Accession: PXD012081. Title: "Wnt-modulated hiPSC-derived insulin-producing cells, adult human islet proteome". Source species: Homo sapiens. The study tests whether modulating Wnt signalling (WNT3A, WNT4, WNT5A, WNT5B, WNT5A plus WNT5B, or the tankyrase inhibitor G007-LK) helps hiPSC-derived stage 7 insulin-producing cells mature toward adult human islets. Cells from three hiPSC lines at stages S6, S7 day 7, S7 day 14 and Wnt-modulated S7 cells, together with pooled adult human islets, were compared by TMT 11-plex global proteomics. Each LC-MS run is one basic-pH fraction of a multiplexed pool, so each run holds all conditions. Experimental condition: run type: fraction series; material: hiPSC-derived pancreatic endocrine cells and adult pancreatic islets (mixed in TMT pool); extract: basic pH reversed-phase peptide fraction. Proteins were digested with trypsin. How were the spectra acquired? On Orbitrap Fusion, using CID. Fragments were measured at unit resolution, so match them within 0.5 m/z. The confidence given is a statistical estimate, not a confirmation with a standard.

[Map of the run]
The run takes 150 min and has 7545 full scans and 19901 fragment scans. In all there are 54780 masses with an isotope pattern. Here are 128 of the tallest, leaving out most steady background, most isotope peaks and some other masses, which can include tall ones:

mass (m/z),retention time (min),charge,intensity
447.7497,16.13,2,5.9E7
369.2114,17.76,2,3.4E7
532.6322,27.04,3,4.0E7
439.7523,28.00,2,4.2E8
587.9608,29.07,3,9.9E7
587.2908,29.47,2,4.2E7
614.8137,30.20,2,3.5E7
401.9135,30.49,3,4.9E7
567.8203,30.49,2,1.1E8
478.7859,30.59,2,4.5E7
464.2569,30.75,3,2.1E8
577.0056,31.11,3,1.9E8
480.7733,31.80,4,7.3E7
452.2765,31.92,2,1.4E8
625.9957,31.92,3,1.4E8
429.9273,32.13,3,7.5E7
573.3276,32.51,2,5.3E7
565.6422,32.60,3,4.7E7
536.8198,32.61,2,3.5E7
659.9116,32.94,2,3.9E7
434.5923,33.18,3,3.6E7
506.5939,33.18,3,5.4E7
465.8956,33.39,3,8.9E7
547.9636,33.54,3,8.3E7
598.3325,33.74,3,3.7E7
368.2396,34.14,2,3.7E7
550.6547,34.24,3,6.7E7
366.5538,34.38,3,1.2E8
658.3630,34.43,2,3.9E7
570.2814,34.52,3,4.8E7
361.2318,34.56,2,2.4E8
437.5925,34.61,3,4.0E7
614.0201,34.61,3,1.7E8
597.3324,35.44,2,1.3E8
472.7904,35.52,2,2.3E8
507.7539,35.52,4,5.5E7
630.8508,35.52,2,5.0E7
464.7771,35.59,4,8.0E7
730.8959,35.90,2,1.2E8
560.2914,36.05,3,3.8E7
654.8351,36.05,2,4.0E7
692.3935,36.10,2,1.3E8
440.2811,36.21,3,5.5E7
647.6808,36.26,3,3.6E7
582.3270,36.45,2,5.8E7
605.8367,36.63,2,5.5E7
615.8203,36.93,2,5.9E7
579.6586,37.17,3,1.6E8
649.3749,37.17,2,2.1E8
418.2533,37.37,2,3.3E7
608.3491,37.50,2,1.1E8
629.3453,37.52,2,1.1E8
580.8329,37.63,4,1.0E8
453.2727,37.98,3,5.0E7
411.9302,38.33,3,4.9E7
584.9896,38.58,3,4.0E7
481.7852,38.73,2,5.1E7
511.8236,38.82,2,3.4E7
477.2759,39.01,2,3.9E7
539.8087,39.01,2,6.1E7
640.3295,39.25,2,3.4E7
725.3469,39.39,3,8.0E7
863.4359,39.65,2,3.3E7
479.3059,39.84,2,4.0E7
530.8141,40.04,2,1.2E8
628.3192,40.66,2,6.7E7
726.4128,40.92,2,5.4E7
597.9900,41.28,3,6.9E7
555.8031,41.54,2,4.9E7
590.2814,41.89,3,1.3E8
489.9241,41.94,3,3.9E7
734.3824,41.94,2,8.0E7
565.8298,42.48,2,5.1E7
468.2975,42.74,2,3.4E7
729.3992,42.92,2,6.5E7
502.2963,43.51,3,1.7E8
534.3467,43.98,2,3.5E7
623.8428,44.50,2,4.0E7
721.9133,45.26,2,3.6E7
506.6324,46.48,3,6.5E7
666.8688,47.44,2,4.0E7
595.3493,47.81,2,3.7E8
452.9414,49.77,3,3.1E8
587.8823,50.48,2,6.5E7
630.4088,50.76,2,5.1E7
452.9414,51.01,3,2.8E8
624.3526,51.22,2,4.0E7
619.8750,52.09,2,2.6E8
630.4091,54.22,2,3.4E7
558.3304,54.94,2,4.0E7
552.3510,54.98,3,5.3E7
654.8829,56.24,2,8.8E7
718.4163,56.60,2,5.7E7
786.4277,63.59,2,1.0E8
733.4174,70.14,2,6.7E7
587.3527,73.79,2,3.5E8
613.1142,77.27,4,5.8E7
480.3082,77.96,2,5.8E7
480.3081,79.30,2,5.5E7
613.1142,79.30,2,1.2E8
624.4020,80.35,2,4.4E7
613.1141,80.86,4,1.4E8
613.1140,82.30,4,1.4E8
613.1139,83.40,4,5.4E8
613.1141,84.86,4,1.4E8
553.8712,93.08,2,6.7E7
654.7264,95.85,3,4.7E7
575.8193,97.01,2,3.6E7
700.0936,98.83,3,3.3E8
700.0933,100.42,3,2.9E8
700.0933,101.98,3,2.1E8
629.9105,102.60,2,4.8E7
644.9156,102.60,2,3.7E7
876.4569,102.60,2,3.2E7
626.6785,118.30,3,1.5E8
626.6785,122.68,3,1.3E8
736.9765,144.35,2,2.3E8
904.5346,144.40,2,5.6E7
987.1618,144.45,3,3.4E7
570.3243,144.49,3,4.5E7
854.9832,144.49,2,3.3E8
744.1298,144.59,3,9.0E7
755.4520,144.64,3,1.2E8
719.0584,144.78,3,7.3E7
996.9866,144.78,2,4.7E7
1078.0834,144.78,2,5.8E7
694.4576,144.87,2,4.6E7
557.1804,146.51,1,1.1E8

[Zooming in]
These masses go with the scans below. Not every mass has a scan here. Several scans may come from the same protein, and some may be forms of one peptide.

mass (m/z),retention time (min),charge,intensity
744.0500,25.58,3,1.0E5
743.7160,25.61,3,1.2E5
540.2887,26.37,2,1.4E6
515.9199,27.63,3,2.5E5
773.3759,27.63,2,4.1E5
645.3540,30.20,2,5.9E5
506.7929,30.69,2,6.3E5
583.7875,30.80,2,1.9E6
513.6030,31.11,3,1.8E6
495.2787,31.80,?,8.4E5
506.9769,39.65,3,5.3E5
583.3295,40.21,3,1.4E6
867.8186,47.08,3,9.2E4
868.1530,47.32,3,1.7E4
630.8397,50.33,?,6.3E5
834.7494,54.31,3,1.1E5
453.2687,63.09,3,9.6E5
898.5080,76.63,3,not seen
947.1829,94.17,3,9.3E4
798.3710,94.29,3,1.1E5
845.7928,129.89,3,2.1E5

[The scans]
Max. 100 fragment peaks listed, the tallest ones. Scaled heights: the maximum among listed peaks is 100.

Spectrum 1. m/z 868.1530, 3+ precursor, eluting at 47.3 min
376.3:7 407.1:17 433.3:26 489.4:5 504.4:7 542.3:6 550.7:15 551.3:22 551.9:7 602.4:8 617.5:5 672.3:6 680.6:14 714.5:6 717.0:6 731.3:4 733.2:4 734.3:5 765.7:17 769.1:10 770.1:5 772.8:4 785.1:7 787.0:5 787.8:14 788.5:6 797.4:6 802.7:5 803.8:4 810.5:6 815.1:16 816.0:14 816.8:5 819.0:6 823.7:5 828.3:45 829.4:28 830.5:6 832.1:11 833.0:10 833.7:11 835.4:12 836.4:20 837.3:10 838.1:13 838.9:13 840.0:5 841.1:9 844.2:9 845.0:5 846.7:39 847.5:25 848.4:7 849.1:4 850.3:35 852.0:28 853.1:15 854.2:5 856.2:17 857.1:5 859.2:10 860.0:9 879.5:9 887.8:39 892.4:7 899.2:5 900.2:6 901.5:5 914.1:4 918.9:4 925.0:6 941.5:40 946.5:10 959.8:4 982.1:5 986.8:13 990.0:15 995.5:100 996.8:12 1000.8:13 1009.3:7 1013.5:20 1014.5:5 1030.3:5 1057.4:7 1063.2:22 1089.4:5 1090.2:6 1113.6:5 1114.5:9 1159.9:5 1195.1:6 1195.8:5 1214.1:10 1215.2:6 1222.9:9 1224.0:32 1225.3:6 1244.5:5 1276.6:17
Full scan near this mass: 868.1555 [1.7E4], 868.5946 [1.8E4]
Hits:
#1 [TMT6plex]-RK[TMT6plex]NQDEESQEAPELLK[TMT6plex] as its M+1 isotope | about even
#2 [TMT6plex]-RK[TMT6plex]N[Deamidated]QDEESQEAPELLK[TMT6plex] | less likely
#3 [TMT6plex]-RK[TMT6plex]NQ[Deamidated]DEESQEAPELLK[TMT6plex] | less likely
Peaks accounted for, assuming the first: 828.3 y5 | 887.8 b11^2 | 852.0 b10^2 | 829.4 y5 13C | 787.8 b9^2 | 1000.8 b13^2 | 602.4 y3 | 376.3 y1 | 810.5 y5-H2O | 1113.6 b15^2 | 489.4 y2

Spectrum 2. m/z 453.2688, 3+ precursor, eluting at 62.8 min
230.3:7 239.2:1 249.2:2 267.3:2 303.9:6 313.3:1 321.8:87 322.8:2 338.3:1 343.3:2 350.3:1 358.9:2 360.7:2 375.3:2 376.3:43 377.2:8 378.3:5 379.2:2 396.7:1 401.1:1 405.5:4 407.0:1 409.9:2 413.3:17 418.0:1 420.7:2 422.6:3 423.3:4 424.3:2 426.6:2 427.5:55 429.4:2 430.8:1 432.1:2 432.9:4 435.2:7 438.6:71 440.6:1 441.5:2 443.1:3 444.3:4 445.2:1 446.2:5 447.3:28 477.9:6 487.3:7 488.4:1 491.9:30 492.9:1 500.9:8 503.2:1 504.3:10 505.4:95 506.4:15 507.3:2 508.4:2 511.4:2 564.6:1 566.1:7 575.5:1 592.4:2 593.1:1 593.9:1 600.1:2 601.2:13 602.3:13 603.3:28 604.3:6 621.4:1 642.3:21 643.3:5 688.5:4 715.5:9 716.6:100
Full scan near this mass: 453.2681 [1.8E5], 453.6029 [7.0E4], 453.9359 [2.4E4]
Hits:
#1 [TMT6plex]-Q[Deamidated]FPLHEK[TMT6plex] | highly likely
Peaks accounted for: 505.4 y2 | 321.8 y3^2 | 427.5 b5^2 | 376.3 y1 | 491.9 b6^2 | 447.3 precursor-H2O^3 | 603.3 b3 | 642.3 y3 | 377.2 y1 13C | 487.3 y2-H2O | 604.3 b3 13C | 643.3 y3 13C | 488.4 y2-H2O 13C

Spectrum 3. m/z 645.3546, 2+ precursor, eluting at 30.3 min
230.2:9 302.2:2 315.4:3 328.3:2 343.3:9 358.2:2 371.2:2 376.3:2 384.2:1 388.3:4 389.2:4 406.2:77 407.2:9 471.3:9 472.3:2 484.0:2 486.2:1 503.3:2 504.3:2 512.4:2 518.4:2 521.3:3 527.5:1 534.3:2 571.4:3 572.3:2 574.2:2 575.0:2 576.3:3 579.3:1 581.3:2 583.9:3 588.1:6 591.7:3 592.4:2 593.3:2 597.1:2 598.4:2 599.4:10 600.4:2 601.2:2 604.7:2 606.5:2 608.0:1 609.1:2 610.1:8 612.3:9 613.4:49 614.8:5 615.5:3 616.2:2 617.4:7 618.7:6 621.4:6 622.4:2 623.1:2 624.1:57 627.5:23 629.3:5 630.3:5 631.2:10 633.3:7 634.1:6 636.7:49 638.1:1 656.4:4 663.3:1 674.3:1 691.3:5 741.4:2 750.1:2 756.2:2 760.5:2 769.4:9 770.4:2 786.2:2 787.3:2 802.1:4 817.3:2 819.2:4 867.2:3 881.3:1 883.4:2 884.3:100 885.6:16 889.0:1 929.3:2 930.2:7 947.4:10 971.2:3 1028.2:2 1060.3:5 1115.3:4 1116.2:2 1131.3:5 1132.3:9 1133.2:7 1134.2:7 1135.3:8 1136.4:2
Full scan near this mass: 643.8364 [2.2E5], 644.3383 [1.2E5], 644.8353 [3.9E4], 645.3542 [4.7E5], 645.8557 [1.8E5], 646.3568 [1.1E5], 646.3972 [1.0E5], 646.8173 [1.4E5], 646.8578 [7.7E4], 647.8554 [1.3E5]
Hits:
#1 [TMT6plex]-LQQGLDSGSR | almost certain
Peaks accounted for: 884.3 b6 | 406.2 y4 | 636.7 precursor-H2O^2 | 947.4 y9 | 599.4 b3 | 471.3 b2 | 407.2 y4 13C | 769.4 b5 | 343.3 b1 | 617.4 y6-NH3 | 691.3 y7 | 656.4 b4 | 389.2 y4-NH3 | 388.3 y4-H2O | 571.4 a3 | 521.3 y5 | 581.3 b3-H2O | 600.4 b3 13C | 504.3 y5-NH3 | 770.4 b5 13C | 616.2 y6-H2O | 472.3 b2 13C

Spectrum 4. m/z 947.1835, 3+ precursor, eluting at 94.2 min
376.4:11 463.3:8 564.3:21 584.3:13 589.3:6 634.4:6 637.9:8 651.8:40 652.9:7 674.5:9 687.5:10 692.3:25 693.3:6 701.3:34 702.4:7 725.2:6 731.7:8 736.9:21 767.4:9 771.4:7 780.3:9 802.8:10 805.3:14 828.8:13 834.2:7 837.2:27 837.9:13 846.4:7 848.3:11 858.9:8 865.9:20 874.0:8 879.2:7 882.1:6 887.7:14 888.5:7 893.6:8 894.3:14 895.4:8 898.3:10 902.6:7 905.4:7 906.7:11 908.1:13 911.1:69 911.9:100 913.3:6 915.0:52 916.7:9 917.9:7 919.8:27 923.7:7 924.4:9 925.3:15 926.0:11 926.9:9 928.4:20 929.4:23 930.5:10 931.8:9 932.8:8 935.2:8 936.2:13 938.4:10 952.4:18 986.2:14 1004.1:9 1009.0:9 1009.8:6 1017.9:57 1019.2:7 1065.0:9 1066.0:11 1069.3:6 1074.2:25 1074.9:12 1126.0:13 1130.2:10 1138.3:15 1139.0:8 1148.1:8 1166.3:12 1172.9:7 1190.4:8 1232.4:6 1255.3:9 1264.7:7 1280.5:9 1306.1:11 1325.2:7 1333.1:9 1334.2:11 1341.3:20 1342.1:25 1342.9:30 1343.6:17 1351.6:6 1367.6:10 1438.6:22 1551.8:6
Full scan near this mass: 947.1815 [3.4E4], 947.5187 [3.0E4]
Hits:
#1 [TMT6plex]-TEELNK[TMT6plex]EVASNTEMIQTSK[TMT6plex] | almost certain
Peaks accounted for: 1017.9 b14^2 | 651.8 b7^2 | 701.3 b8^2 | 837.2 y18^3 or b11^2 | 692.3 y4 | 1438.6 y11 | 736.9 b9^2 | 564.3 y3 | 952.4 b13^2 | 805.3 y5 | 1126.0 y16^2 | 1074.9 b15^2 | 1166.3 y8 | 376.4 y1 | 1367.6 y10 | 1280.5 y9 | 780.3 b10^2 | 1009.0 b14-H2O^2 | 1255.3 y18^2 | 463.3 y2 | 771.4 b10-H2O^2 | 834.2 y13^2 | 1232.4 b18^2 | 693.3 y4 13C | 589.3 b3

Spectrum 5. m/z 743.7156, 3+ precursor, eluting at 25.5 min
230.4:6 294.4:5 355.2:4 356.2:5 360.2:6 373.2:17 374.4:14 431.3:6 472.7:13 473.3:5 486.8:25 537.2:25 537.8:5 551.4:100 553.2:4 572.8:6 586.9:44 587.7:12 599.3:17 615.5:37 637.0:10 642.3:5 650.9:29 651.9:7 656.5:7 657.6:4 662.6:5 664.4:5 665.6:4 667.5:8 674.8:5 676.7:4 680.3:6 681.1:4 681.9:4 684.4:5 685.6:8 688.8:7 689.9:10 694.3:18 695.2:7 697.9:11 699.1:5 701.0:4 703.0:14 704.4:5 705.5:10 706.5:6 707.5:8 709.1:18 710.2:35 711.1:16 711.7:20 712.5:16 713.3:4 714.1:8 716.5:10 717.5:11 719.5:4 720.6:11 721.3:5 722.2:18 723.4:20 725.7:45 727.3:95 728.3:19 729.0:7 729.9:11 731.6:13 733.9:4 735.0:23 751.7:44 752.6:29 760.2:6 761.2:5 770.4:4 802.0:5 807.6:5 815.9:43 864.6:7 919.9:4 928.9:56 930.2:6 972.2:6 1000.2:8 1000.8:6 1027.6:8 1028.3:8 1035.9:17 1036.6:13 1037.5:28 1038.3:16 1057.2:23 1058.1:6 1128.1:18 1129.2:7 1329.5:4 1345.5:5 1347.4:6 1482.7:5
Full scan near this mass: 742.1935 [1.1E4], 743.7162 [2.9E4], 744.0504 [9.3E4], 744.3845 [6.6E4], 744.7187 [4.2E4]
Hits:
#1 [TMT6plex]-K[TMT6plex]C[Carbamidomethyl]PQEAGASDQPEPTR | almost certain
Peaks accounted for: 551.4 b5^2 | 727.3 y6 | 928.9 b13^2 | 751.7 b10^2 | 586.9 b6^2 | 815.9 b11^2 | 615.5 b7^2 | 710.2 y6-NH3 | 650.9 b8^2 | 486.8 b4^2 | 1057.2 y10 | 728.3 y6 13C | 694.3 b9^2 | 1128.1 y11 | 373.2 y3 | 599.3 y5 | 711.1 y6-NH3 13C | 374.4 b2^2 | 1000.2 y9 | 1028.3 b15^2 | 1129.2 y11 13C | 864.6 b12^2 | 1058.1 y10 13C | 1482.7 y14 | 719.5 a2

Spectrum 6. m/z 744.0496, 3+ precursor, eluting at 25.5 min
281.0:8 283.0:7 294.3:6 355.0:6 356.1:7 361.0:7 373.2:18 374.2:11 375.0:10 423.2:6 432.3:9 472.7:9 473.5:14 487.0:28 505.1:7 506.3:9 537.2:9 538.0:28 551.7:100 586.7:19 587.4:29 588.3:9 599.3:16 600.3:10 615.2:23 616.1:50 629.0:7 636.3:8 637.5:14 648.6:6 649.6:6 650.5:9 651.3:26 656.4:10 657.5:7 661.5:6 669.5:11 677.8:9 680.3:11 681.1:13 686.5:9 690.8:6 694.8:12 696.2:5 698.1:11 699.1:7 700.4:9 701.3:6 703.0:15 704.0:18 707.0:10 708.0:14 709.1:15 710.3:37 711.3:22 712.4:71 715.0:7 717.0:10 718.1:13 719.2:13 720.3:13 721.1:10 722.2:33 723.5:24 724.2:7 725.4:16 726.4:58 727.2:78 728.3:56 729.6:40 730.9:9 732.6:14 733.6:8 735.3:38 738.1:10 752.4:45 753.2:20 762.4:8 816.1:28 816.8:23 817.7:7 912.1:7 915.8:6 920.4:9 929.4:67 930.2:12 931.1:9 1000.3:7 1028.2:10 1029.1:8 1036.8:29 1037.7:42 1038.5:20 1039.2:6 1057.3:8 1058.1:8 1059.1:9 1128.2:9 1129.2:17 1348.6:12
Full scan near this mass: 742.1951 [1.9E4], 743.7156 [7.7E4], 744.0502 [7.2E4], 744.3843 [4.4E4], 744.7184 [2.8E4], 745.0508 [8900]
Hits:
#1 [TMT6plex]-K[TMT6plex]C[Carbamidomethyl]PQEAGASDQPEPTR as its M+1 isotope | almost certain
Peaks accounted for: 551.7 b5^2 | 727.2 y6 | 929.4 y8 | 752.4 b10^2 | 710.3 y6-NH3 | 587.4 b1 | 487.0 b4^2 | 816.1 b11^2 | 651.3 b8^2 | 615.2 b7^2 | 711.3 y6-NH3 13C | 373.2 y3 | 599.3 y5 | 930.2 y8 13C | 694.8 b9^2 | 1028.2 b15^2 | 588.3 b1 13C | 1057.3 y10 | 1000.3 y9 | 356.1 y3-NH3 | 294.3 b1^2

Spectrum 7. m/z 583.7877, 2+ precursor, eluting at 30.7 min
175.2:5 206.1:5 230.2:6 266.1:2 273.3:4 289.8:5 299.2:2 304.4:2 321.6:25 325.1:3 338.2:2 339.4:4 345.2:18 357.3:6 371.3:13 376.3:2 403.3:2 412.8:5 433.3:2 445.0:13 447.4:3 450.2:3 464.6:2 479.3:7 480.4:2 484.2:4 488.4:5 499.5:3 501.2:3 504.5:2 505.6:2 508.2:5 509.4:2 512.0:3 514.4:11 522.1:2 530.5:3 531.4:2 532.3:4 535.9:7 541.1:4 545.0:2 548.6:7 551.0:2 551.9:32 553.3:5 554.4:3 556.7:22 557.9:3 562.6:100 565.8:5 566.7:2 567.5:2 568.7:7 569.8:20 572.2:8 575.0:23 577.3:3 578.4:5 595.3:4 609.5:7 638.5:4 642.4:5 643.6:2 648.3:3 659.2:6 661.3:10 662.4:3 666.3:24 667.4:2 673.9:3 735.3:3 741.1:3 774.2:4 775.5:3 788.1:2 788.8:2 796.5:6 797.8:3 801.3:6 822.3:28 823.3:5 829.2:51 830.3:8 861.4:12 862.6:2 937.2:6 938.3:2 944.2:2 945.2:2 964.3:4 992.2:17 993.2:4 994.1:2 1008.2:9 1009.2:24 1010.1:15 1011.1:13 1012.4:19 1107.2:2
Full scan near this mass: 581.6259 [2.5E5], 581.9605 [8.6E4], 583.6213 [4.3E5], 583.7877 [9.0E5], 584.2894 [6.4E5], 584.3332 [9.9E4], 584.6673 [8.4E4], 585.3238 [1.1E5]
Hits:
#1 [TMT6plex]-DYSAYYR | highly likely
Peaks accounted for: 829.2 b5 | 822.3 y6 | 666.3 b4 | 575.0 precursor-H2O^2 | 345.2 b1 | 992.2 b6 | 572.2 y4 | 830.3 b5 13C | 659.2 y5 | 823.3 y6 13C | 175.2 y1 | 508.2 b2 | 595.3 b3 | 993.2 b6 13C | 648.3 b4-H2O | 577.3 b3-H2O | 501.2 y3 | 667.4 b4 13C | 509.4 b2 13C

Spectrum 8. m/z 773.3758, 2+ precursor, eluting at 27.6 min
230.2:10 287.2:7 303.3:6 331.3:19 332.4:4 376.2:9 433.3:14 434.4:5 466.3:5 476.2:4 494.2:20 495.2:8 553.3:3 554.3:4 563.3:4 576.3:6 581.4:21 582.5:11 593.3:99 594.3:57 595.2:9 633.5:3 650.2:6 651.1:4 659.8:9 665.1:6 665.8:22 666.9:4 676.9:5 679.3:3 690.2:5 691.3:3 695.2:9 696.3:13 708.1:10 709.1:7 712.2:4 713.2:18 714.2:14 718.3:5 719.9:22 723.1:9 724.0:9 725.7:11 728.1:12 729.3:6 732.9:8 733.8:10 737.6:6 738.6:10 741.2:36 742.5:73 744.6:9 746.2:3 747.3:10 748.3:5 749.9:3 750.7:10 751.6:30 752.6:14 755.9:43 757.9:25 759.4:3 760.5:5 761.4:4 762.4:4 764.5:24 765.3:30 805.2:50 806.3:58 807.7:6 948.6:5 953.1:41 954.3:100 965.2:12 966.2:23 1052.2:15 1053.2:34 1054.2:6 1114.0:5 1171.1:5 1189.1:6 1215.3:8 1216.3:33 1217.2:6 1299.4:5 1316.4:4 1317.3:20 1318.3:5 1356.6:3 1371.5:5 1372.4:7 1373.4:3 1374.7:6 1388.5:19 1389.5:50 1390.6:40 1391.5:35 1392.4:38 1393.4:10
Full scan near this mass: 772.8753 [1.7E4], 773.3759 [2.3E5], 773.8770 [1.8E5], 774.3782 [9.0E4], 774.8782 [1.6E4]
Hits:
#1 [TMT6plex]-TYSC[Carbamidomethyl]PDC[Carbamidomethyl]GK[TMT6plex] | almost certain
Peaks accounted for: 593.3 y3 | 805.2 y5 | 953.1 b6 | 741.2 b4 | 765.3 precursor-NH3^2 | 764.5 precursor-H2O^2 | 581.4 b3 | 494.2 b2 | 331.3 b1 | 1052.2 y7 | 433.3 y2 | 965.2 y6 | 708.1 y4 | 376.2 y1 | 723.1 b4-H2O | 495.2 b2 13C | 576.3 y3-NH3 | 303.3 a1 | 466.3 a2 | 690.2 y4-H2O | 434.4 y2 13C | 563.3 b3-H2O | 476.2 b2-H2O | 553.3 a3

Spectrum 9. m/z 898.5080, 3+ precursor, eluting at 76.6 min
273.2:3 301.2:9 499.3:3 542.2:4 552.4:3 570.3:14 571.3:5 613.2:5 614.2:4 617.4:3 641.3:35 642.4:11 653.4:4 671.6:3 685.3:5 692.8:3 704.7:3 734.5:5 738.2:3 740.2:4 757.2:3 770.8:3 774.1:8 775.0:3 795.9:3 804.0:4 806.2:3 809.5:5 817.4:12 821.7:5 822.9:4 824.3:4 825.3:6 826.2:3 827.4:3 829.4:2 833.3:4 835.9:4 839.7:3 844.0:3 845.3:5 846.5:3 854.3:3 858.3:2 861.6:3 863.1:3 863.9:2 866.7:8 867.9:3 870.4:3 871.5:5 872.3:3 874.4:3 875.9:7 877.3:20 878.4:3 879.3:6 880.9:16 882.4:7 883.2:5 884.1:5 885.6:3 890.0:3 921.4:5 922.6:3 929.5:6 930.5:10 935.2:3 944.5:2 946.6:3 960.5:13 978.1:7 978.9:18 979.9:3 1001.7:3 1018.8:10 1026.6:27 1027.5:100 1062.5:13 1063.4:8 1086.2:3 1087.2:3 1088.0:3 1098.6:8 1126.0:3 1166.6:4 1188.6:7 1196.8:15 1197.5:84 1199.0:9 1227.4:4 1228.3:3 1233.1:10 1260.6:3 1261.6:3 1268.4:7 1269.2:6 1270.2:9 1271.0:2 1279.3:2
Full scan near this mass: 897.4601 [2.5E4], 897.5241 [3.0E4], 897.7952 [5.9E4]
Hits:
#1 [TMT6plex]-APTAAPPPPPPSRPSVAVPPPPPNR | almost certain
Peaks accounted for: 1027.5 y20^2 | 1197.5 y24^2 | 641.3 b5 | 1026.6 y10-NH3 | 978.9 y19^2 | 570.3 b4 | 1062.5 y21^2 | 960.5 b18^2 | 642.4 b5 13C | 930.5 y18^2 | 301.2 b1 | 866.7 b16-H2O^2 | 571.3 b4 13C | 273.2 a1 | 499.3 b3 | 944.5 y9

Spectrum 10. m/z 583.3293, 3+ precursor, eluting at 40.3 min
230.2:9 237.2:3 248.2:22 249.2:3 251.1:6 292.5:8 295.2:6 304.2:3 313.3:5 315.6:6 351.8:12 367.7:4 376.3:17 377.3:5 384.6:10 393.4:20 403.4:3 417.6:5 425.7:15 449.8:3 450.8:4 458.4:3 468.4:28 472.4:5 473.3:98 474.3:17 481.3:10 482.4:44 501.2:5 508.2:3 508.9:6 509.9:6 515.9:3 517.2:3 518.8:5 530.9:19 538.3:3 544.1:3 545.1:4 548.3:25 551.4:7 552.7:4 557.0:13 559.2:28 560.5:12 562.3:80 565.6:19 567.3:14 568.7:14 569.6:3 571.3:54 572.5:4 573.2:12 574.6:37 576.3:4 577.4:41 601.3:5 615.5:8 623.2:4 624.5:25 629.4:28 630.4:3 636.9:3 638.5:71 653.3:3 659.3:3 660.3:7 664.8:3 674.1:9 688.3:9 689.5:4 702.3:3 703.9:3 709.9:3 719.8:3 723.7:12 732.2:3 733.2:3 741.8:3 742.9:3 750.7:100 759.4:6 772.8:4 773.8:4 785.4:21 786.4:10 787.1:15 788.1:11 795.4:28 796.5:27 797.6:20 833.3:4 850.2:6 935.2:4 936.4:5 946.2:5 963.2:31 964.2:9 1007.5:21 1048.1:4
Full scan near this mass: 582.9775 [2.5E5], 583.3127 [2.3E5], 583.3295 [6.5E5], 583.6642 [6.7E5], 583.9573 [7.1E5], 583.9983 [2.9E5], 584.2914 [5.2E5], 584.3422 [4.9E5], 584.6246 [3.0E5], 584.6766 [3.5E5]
Hits:
#1 [TMT6plex]-RDEYGLPSQPK[TMT6plex] | almost certain
Peaks accounted for: 473.3 y2 | 638.5 b9^2 | 482.4 b6^2 | 577.4 precursor-H2O^3 | 574.6 b8^2 | 629.4 b9-H2O^2 | 624.5 y9^2 | 785.4 y5 | 393.4 y5^2 | 530.9 b7^2 | 376.3 y1 | 474.3 y2 13C | 425.7 b5^2 | 786.4 y5 13C | 688.3 y4 | 501.2 b2 | 377.3 y1 13C | 601.3 y3 | 449.8 y6^2

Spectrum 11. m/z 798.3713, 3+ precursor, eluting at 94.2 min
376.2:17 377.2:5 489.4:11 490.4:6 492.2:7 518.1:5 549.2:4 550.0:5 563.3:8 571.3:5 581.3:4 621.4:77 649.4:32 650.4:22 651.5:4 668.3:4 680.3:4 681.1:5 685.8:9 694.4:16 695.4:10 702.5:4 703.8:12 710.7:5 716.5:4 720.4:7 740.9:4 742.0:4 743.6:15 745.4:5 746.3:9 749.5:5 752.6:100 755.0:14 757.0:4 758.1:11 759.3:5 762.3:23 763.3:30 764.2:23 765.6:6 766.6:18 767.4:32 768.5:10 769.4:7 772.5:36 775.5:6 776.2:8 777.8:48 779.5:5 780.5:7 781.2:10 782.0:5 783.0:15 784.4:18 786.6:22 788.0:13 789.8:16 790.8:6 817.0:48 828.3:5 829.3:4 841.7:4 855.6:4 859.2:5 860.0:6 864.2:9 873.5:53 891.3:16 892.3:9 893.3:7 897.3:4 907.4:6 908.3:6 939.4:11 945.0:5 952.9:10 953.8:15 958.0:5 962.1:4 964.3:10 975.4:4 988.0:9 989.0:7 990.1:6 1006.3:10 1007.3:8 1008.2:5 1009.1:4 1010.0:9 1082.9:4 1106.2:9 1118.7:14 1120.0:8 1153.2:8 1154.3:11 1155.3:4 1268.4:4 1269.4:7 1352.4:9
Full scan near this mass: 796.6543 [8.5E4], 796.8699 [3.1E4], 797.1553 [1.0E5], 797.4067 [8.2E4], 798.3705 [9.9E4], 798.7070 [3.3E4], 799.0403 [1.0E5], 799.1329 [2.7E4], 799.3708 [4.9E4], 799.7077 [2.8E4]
Hits:
#1 [TMT6plex]-SYTSC[Carbamidomethyl]C[Carbamidomethyl]HDFDELC[Carbamidomethyl]LK[TMT6plex] | almost certain
Peaks accounted for: 649.4 y3 | 762.3 y4 | 376.2 y1 | 694.4 b9^2 or y9-H2O^2 | 891.3 y5 | 703.8 y9^2 | 489.4 y2 | 1006.3 y6 | 952.9 b13^2 | 892.3 y5 13C | 1007.3 y6 13C | 377.2 y1 13C | 828.3 b5 | 745.4 y4-NH3 | 581.3 b3 | 668.3 b4

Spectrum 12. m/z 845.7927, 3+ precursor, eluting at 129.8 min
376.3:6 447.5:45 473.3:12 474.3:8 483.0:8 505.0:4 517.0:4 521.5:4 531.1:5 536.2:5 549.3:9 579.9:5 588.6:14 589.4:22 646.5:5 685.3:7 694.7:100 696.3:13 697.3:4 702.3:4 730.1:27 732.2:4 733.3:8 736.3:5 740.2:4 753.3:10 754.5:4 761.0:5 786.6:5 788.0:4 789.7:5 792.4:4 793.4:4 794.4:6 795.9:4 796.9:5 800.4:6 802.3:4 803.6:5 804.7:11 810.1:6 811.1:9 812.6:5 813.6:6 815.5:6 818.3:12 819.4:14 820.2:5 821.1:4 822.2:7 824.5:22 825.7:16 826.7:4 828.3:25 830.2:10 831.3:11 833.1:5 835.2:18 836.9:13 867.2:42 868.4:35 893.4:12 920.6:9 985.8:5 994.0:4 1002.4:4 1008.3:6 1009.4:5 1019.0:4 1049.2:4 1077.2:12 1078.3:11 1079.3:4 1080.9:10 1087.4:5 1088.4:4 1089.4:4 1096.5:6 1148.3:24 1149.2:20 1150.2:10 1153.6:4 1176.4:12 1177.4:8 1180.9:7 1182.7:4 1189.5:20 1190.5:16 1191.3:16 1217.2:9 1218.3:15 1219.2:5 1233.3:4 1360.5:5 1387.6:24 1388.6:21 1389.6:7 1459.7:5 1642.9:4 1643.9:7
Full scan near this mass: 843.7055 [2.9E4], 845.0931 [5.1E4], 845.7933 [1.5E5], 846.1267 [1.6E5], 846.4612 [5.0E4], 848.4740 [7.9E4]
Hits:
#1 [TMT6plex]-DGFFGNPLAPNPADK[TMT6plex]C[Carbamidomethyl]K[TMT6plex] | almost certain
Peaks accounted for: 694.7 y8^2 | 447.5 y3^2 | 867.2 b6 | 730.1 y9^2 | 1148.3 b9 | 1387.6 y8 | 1388.6 y8 13C | 1149.2 b9 13C | 835.2 y11^2 | 696.3 b4 | 893.4 y3 | 1077.2 b8 | 1176.4 y6 | 1080.9 b16^2 | 753.3 b5 | 549.3 b3 | 920.6 y13^2 | 1177.4 y6 13C | 376.3 y1 | 786.6 y10^2 | 536.2 y2 | 994.0 y14^2 | 697.3 b4 13C

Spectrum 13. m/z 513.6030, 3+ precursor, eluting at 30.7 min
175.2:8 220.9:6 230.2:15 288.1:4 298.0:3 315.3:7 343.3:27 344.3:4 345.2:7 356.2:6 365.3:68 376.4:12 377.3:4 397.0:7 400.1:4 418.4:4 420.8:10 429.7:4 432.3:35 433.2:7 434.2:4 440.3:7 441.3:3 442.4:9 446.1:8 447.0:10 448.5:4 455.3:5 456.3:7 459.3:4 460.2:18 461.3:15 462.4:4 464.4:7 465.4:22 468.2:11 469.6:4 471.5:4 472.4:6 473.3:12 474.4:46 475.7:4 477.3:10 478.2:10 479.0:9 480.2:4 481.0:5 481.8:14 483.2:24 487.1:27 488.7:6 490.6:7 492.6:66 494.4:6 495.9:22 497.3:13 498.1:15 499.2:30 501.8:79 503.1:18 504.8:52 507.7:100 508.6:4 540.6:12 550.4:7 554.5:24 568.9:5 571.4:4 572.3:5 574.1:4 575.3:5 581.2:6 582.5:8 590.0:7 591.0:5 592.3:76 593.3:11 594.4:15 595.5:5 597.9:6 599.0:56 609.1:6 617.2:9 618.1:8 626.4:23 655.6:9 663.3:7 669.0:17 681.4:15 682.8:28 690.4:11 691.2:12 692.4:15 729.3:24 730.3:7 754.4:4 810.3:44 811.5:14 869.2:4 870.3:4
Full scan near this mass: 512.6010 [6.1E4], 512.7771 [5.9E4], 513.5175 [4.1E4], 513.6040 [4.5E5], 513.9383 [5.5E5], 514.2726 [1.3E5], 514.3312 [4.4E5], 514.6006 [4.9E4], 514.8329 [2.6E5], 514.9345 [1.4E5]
Hits:
#1 [TMT6plex]-LPPGSEHC[Carbamidomethyl]SGIR | almost certain
Peaks accounted for: 507.7 precursor-H2O^3 | 501.8 y9^2 | 592.3 y5 | 365.3 y6^2 | 599.0 y11^2 | 474.4 b7^2 | 810.3 b6 | 432.3 y4 | 682.8 b11^2 | 343.3 b1 | 729.3 y6 | 554.5 b8^2 | 626.4 b10^2 | 465.4 b7-H2O^2 | 594.4 b4 | 681.4 b5 | 811.5 b6 13C | 473.3 y8^2 | 593.3 y5 13C | 617.2 b10-H2O^2 | 175.2 y1 | 730.3 y6 13C | 433.2 y4 13C | 345.2 y3 | 550.4 y10^2 | 440.3 b2 | 595.5 b4 13C | 575.3 y5-NH3 | 288.1 y2 | 429.7 y7^2

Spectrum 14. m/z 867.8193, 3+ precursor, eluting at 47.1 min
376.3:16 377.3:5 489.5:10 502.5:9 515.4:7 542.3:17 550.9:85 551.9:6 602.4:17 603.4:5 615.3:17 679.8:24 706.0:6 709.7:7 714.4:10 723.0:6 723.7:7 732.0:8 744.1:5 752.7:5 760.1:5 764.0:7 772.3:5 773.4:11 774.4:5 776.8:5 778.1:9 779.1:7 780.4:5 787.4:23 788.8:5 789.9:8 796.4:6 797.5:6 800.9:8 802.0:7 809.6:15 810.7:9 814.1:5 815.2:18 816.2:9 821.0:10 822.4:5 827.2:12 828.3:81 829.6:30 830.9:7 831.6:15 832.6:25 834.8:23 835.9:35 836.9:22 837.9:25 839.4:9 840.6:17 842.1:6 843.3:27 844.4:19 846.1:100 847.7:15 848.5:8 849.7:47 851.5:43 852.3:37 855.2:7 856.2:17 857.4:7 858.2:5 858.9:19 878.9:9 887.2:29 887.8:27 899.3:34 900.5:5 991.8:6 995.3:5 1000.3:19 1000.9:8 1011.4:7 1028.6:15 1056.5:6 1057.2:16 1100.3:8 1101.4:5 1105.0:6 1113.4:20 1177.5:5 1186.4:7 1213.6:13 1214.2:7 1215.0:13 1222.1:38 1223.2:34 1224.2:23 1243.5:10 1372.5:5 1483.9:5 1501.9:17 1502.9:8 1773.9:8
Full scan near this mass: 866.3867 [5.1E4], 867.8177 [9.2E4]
Hits:
#1 [TMT6plex]-RK[TMT6plex]NQDEESQEAPELLK[TMT6plex] | almost certain
Peaks accounted for: 550.9 b5^2 | 828.3 y5 | 899.3 y6 | 829.6 a3 | 887.8 b11^2 | 843.3 b10-H2O^2 or b10-NH3^2 | 679.8 b7^2 | 787.4 b9^2 | 1113.4 b15^2 | 1501.9 y11 | 602.4 y3 | 840.6 b3-NH3 | 615.3 b6^2 | 376.3 y1 | 1057.2 b14^2 | 1028.6 y7 | 714.4 y4-NH3 or b8-H2O^2 | 489.5 y2 | 839.4 b3-H2O | 1000.9 b13^2 | 1502.9 y11 13C | 1773.9 b11 | 723.7 b8^2 | 603.4 y3 13C | 1483.9 y11-H2O | 900.5 y6 13C | 377.3 y1 13C

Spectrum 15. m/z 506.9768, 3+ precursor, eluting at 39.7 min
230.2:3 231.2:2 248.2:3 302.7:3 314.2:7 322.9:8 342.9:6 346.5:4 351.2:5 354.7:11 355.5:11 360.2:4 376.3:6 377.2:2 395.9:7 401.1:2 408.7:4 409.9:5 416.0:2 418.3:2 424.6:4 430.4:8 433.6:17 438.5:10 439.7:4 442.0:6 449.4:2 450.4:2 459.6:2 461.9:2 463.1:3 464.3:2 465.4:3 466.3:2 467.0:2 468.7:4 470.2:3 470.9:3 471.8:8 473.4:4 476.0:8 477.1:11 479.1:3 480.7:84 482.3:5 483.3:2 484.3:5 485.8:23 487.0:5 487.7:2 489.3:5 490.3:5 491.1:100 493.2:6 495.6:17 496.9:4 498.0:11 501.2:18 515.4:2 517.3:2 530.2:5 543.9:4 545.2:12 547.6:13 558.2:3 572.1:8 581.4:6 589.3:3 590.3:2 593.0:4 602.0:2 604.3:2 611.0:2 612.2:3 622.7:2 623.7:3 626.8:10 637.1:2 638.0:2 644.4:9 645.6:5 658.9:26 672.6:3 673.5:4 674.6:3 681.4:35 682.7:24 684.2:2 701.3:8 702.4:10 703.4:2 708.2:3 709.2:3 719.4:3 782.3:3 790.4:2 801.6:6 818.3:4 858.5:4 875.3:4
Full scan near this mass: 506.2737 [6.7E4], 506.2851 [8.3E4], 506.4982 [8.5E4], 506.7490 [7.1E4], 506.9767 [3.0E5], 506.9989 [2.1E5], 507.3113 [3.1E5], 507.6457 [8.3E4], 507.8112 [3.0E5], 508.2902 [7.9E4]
Hits:
#1 [TMT6plex]-RYGLVGPNGK[TMT6plex] | almost certain
Peaks accounted for: 485.8 y8^2 | 501.2 precursor-H2O^3 | 433.6 y2 | 547.6 y3 | 438.5 b6^2 | 644.4 y4 | 322.9 y4^2

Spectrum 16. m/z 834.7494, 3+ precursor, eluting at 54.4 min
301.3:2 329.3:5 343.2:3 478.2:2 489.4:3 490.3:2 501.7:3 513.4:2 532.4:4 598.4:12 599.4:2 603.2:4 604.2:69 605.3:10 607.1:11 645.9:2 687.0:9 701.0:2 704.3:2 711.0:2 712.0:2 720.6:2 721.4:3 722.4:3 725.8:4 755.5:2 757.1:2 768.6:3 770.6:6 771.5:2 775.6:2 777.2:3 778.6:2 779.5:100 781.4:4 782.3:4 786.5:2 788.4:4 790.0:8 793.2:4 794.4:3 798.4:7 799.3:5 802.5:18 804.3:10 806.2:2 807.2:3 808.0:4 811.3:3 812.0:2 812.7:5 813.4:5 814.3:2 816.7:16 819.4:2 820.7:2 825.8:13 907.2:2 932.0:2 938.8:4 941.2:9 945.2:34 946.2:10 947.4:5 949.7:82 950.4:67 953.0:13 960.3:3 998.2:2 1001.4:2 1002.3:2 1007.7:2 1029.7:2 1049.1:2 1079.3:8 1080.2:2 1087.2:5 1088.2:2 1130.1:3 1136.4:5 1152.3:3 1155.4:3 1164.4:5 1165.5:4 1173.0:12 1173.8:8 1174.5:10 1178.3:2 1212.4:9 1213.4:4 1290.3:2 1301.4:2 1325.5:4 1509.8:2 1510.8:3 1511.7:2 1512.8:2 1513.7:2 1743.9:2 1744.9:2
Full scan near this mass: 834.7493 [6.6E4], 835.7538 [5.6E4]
Hits:
#1 [TMT6plex]-VC[Carbamidomethyl]DPEDGQC[Carbamidomethyl]PC[Carbamidomethyl]K[TMT6plex]PGVIGR | almost certain
Peaks accounted for: 779.5 y12^2 | 949.7 y15^2 | 604.2 b3 | 945.2 b6 | 953.0 b12^2 | 598.4 y6 | 607.1 y9^2 | 605.3 b3 13C | 946.2 b6 13C | 941.2 y15-H2O^2 or y15-NH3^2 | 687.0 y10^2 | 1212.4 y9 | 1164.4 b17^2 | 329.3 b1 | 1213.4 y9 13C | 489.4 b2 | 1001.4 b13^2 | 599.4 y6 13C | 1290.3 b9

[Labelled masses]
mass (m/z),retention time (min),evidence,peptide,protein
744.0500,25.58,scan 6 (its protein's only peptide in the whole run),[TMT6plex]-K[TMT6plex]C[Carbamidomethyl]PQEAGASDQPEPTR as its M+1 isotope,AKAP5 (rests on one peptide)
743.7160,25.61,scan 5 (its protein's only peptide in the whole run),[TMT6plex]-K[TMT6plex]C[Carbamidomethyl]PQEAGASDQPEPTR,AKAP5 (rests on one peptide)
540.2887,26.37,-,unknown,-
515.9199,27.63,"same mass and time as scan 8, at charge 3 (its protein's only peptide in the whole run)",[TMT6plex]-TYSC[Carbamidomethyl]PDC[Carbamidomethyl]GK[TMT6plex],ZNF768 (rests on one peptide)
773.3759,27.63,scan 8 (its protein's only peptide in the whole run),[TMT6plex]-TYSC[Carbamidomethyl]PDC[Carbamidomethyl]GK[TMT6plex],ZNF768 (rests on one peptide)
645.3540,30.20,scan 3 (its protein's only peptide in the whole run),[TMT6plex]-LQQGLDSGSR,KMT5C (rests on one peptide)
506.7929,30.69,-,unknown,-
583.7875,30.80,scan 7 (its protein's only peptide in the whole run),[TMT6plex]-DYSAYYR,KRT20 (or a close relative) (rests on one peptide)
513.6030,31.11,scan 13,[TMT6plex]-LPPGSEHC[Carbamidomethyl]SGIR,NUP210
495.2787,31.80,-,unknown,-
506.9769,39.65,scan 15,[TMT6plex]-RYGLVGPNGK[TMT6plex],ABCF1
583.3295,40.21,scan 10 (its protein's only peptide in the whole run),[TMT6plex]-RDEYGLPSQPK[TMT6plex],XRN1 (rests on one peptide)
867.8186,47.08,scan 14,[TMT6plex]-RK[TMT6plex]NQDEESQEAPELLK[TMT6plex],ABCF1
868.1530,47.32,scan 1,[TMT6plex]-RK[TMT6plex]NQDEESQEAPELLK[TMT6plex] as its M+1 isotope (modification uncertain),ABCF1
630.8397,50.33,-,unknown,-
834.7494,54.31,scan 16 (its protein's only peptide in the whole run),[TMT6plex]-VC[Carbamidomethyl]DPEDGQC[Carbamidomethyl]PC[Carbamidomethyl]K[TMT6plex]PGVIGR,CELSR2 (rests on one peptide)
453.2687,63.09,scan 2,[TMT6plex]-Q[Deamidated]FPLHEK[TMT6plex],MDN1
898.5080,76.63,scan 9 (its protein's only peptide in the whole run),[TMT6plex]-APTAAPPPPPPSRPSVAVPPPPPNR,WASL (rests on one peptide)
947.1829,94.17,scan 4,[TMT6plex]-TEELNK[TMT6plex]EVASNTEMIQTSK[TMT6plex],"KRT15 (or a close relative), a contaminant"
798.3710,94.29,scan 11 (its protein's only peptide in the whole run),[TMT6plex]-SYTSC[Carbamidomethyl]C[Carbamidomethyl]HDFDELC[Carbamidomethyl]LK[TMT6plex],ENPP2 (rests on one peptide)
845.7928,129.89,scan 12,[TMT6plex]-DGFFGNPLAPNPADK[TMT6plex]C[Carbamidomethyl]K[TMT6plex],LAMC1

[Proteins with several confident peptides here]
- Scans 1, 14 and 15: 2 peptides of ATP-binding cassette sub-family F member 1 (ABCF1, Q8NE71). These scans cover residues 331-340 and 588-603 of its 845 residues.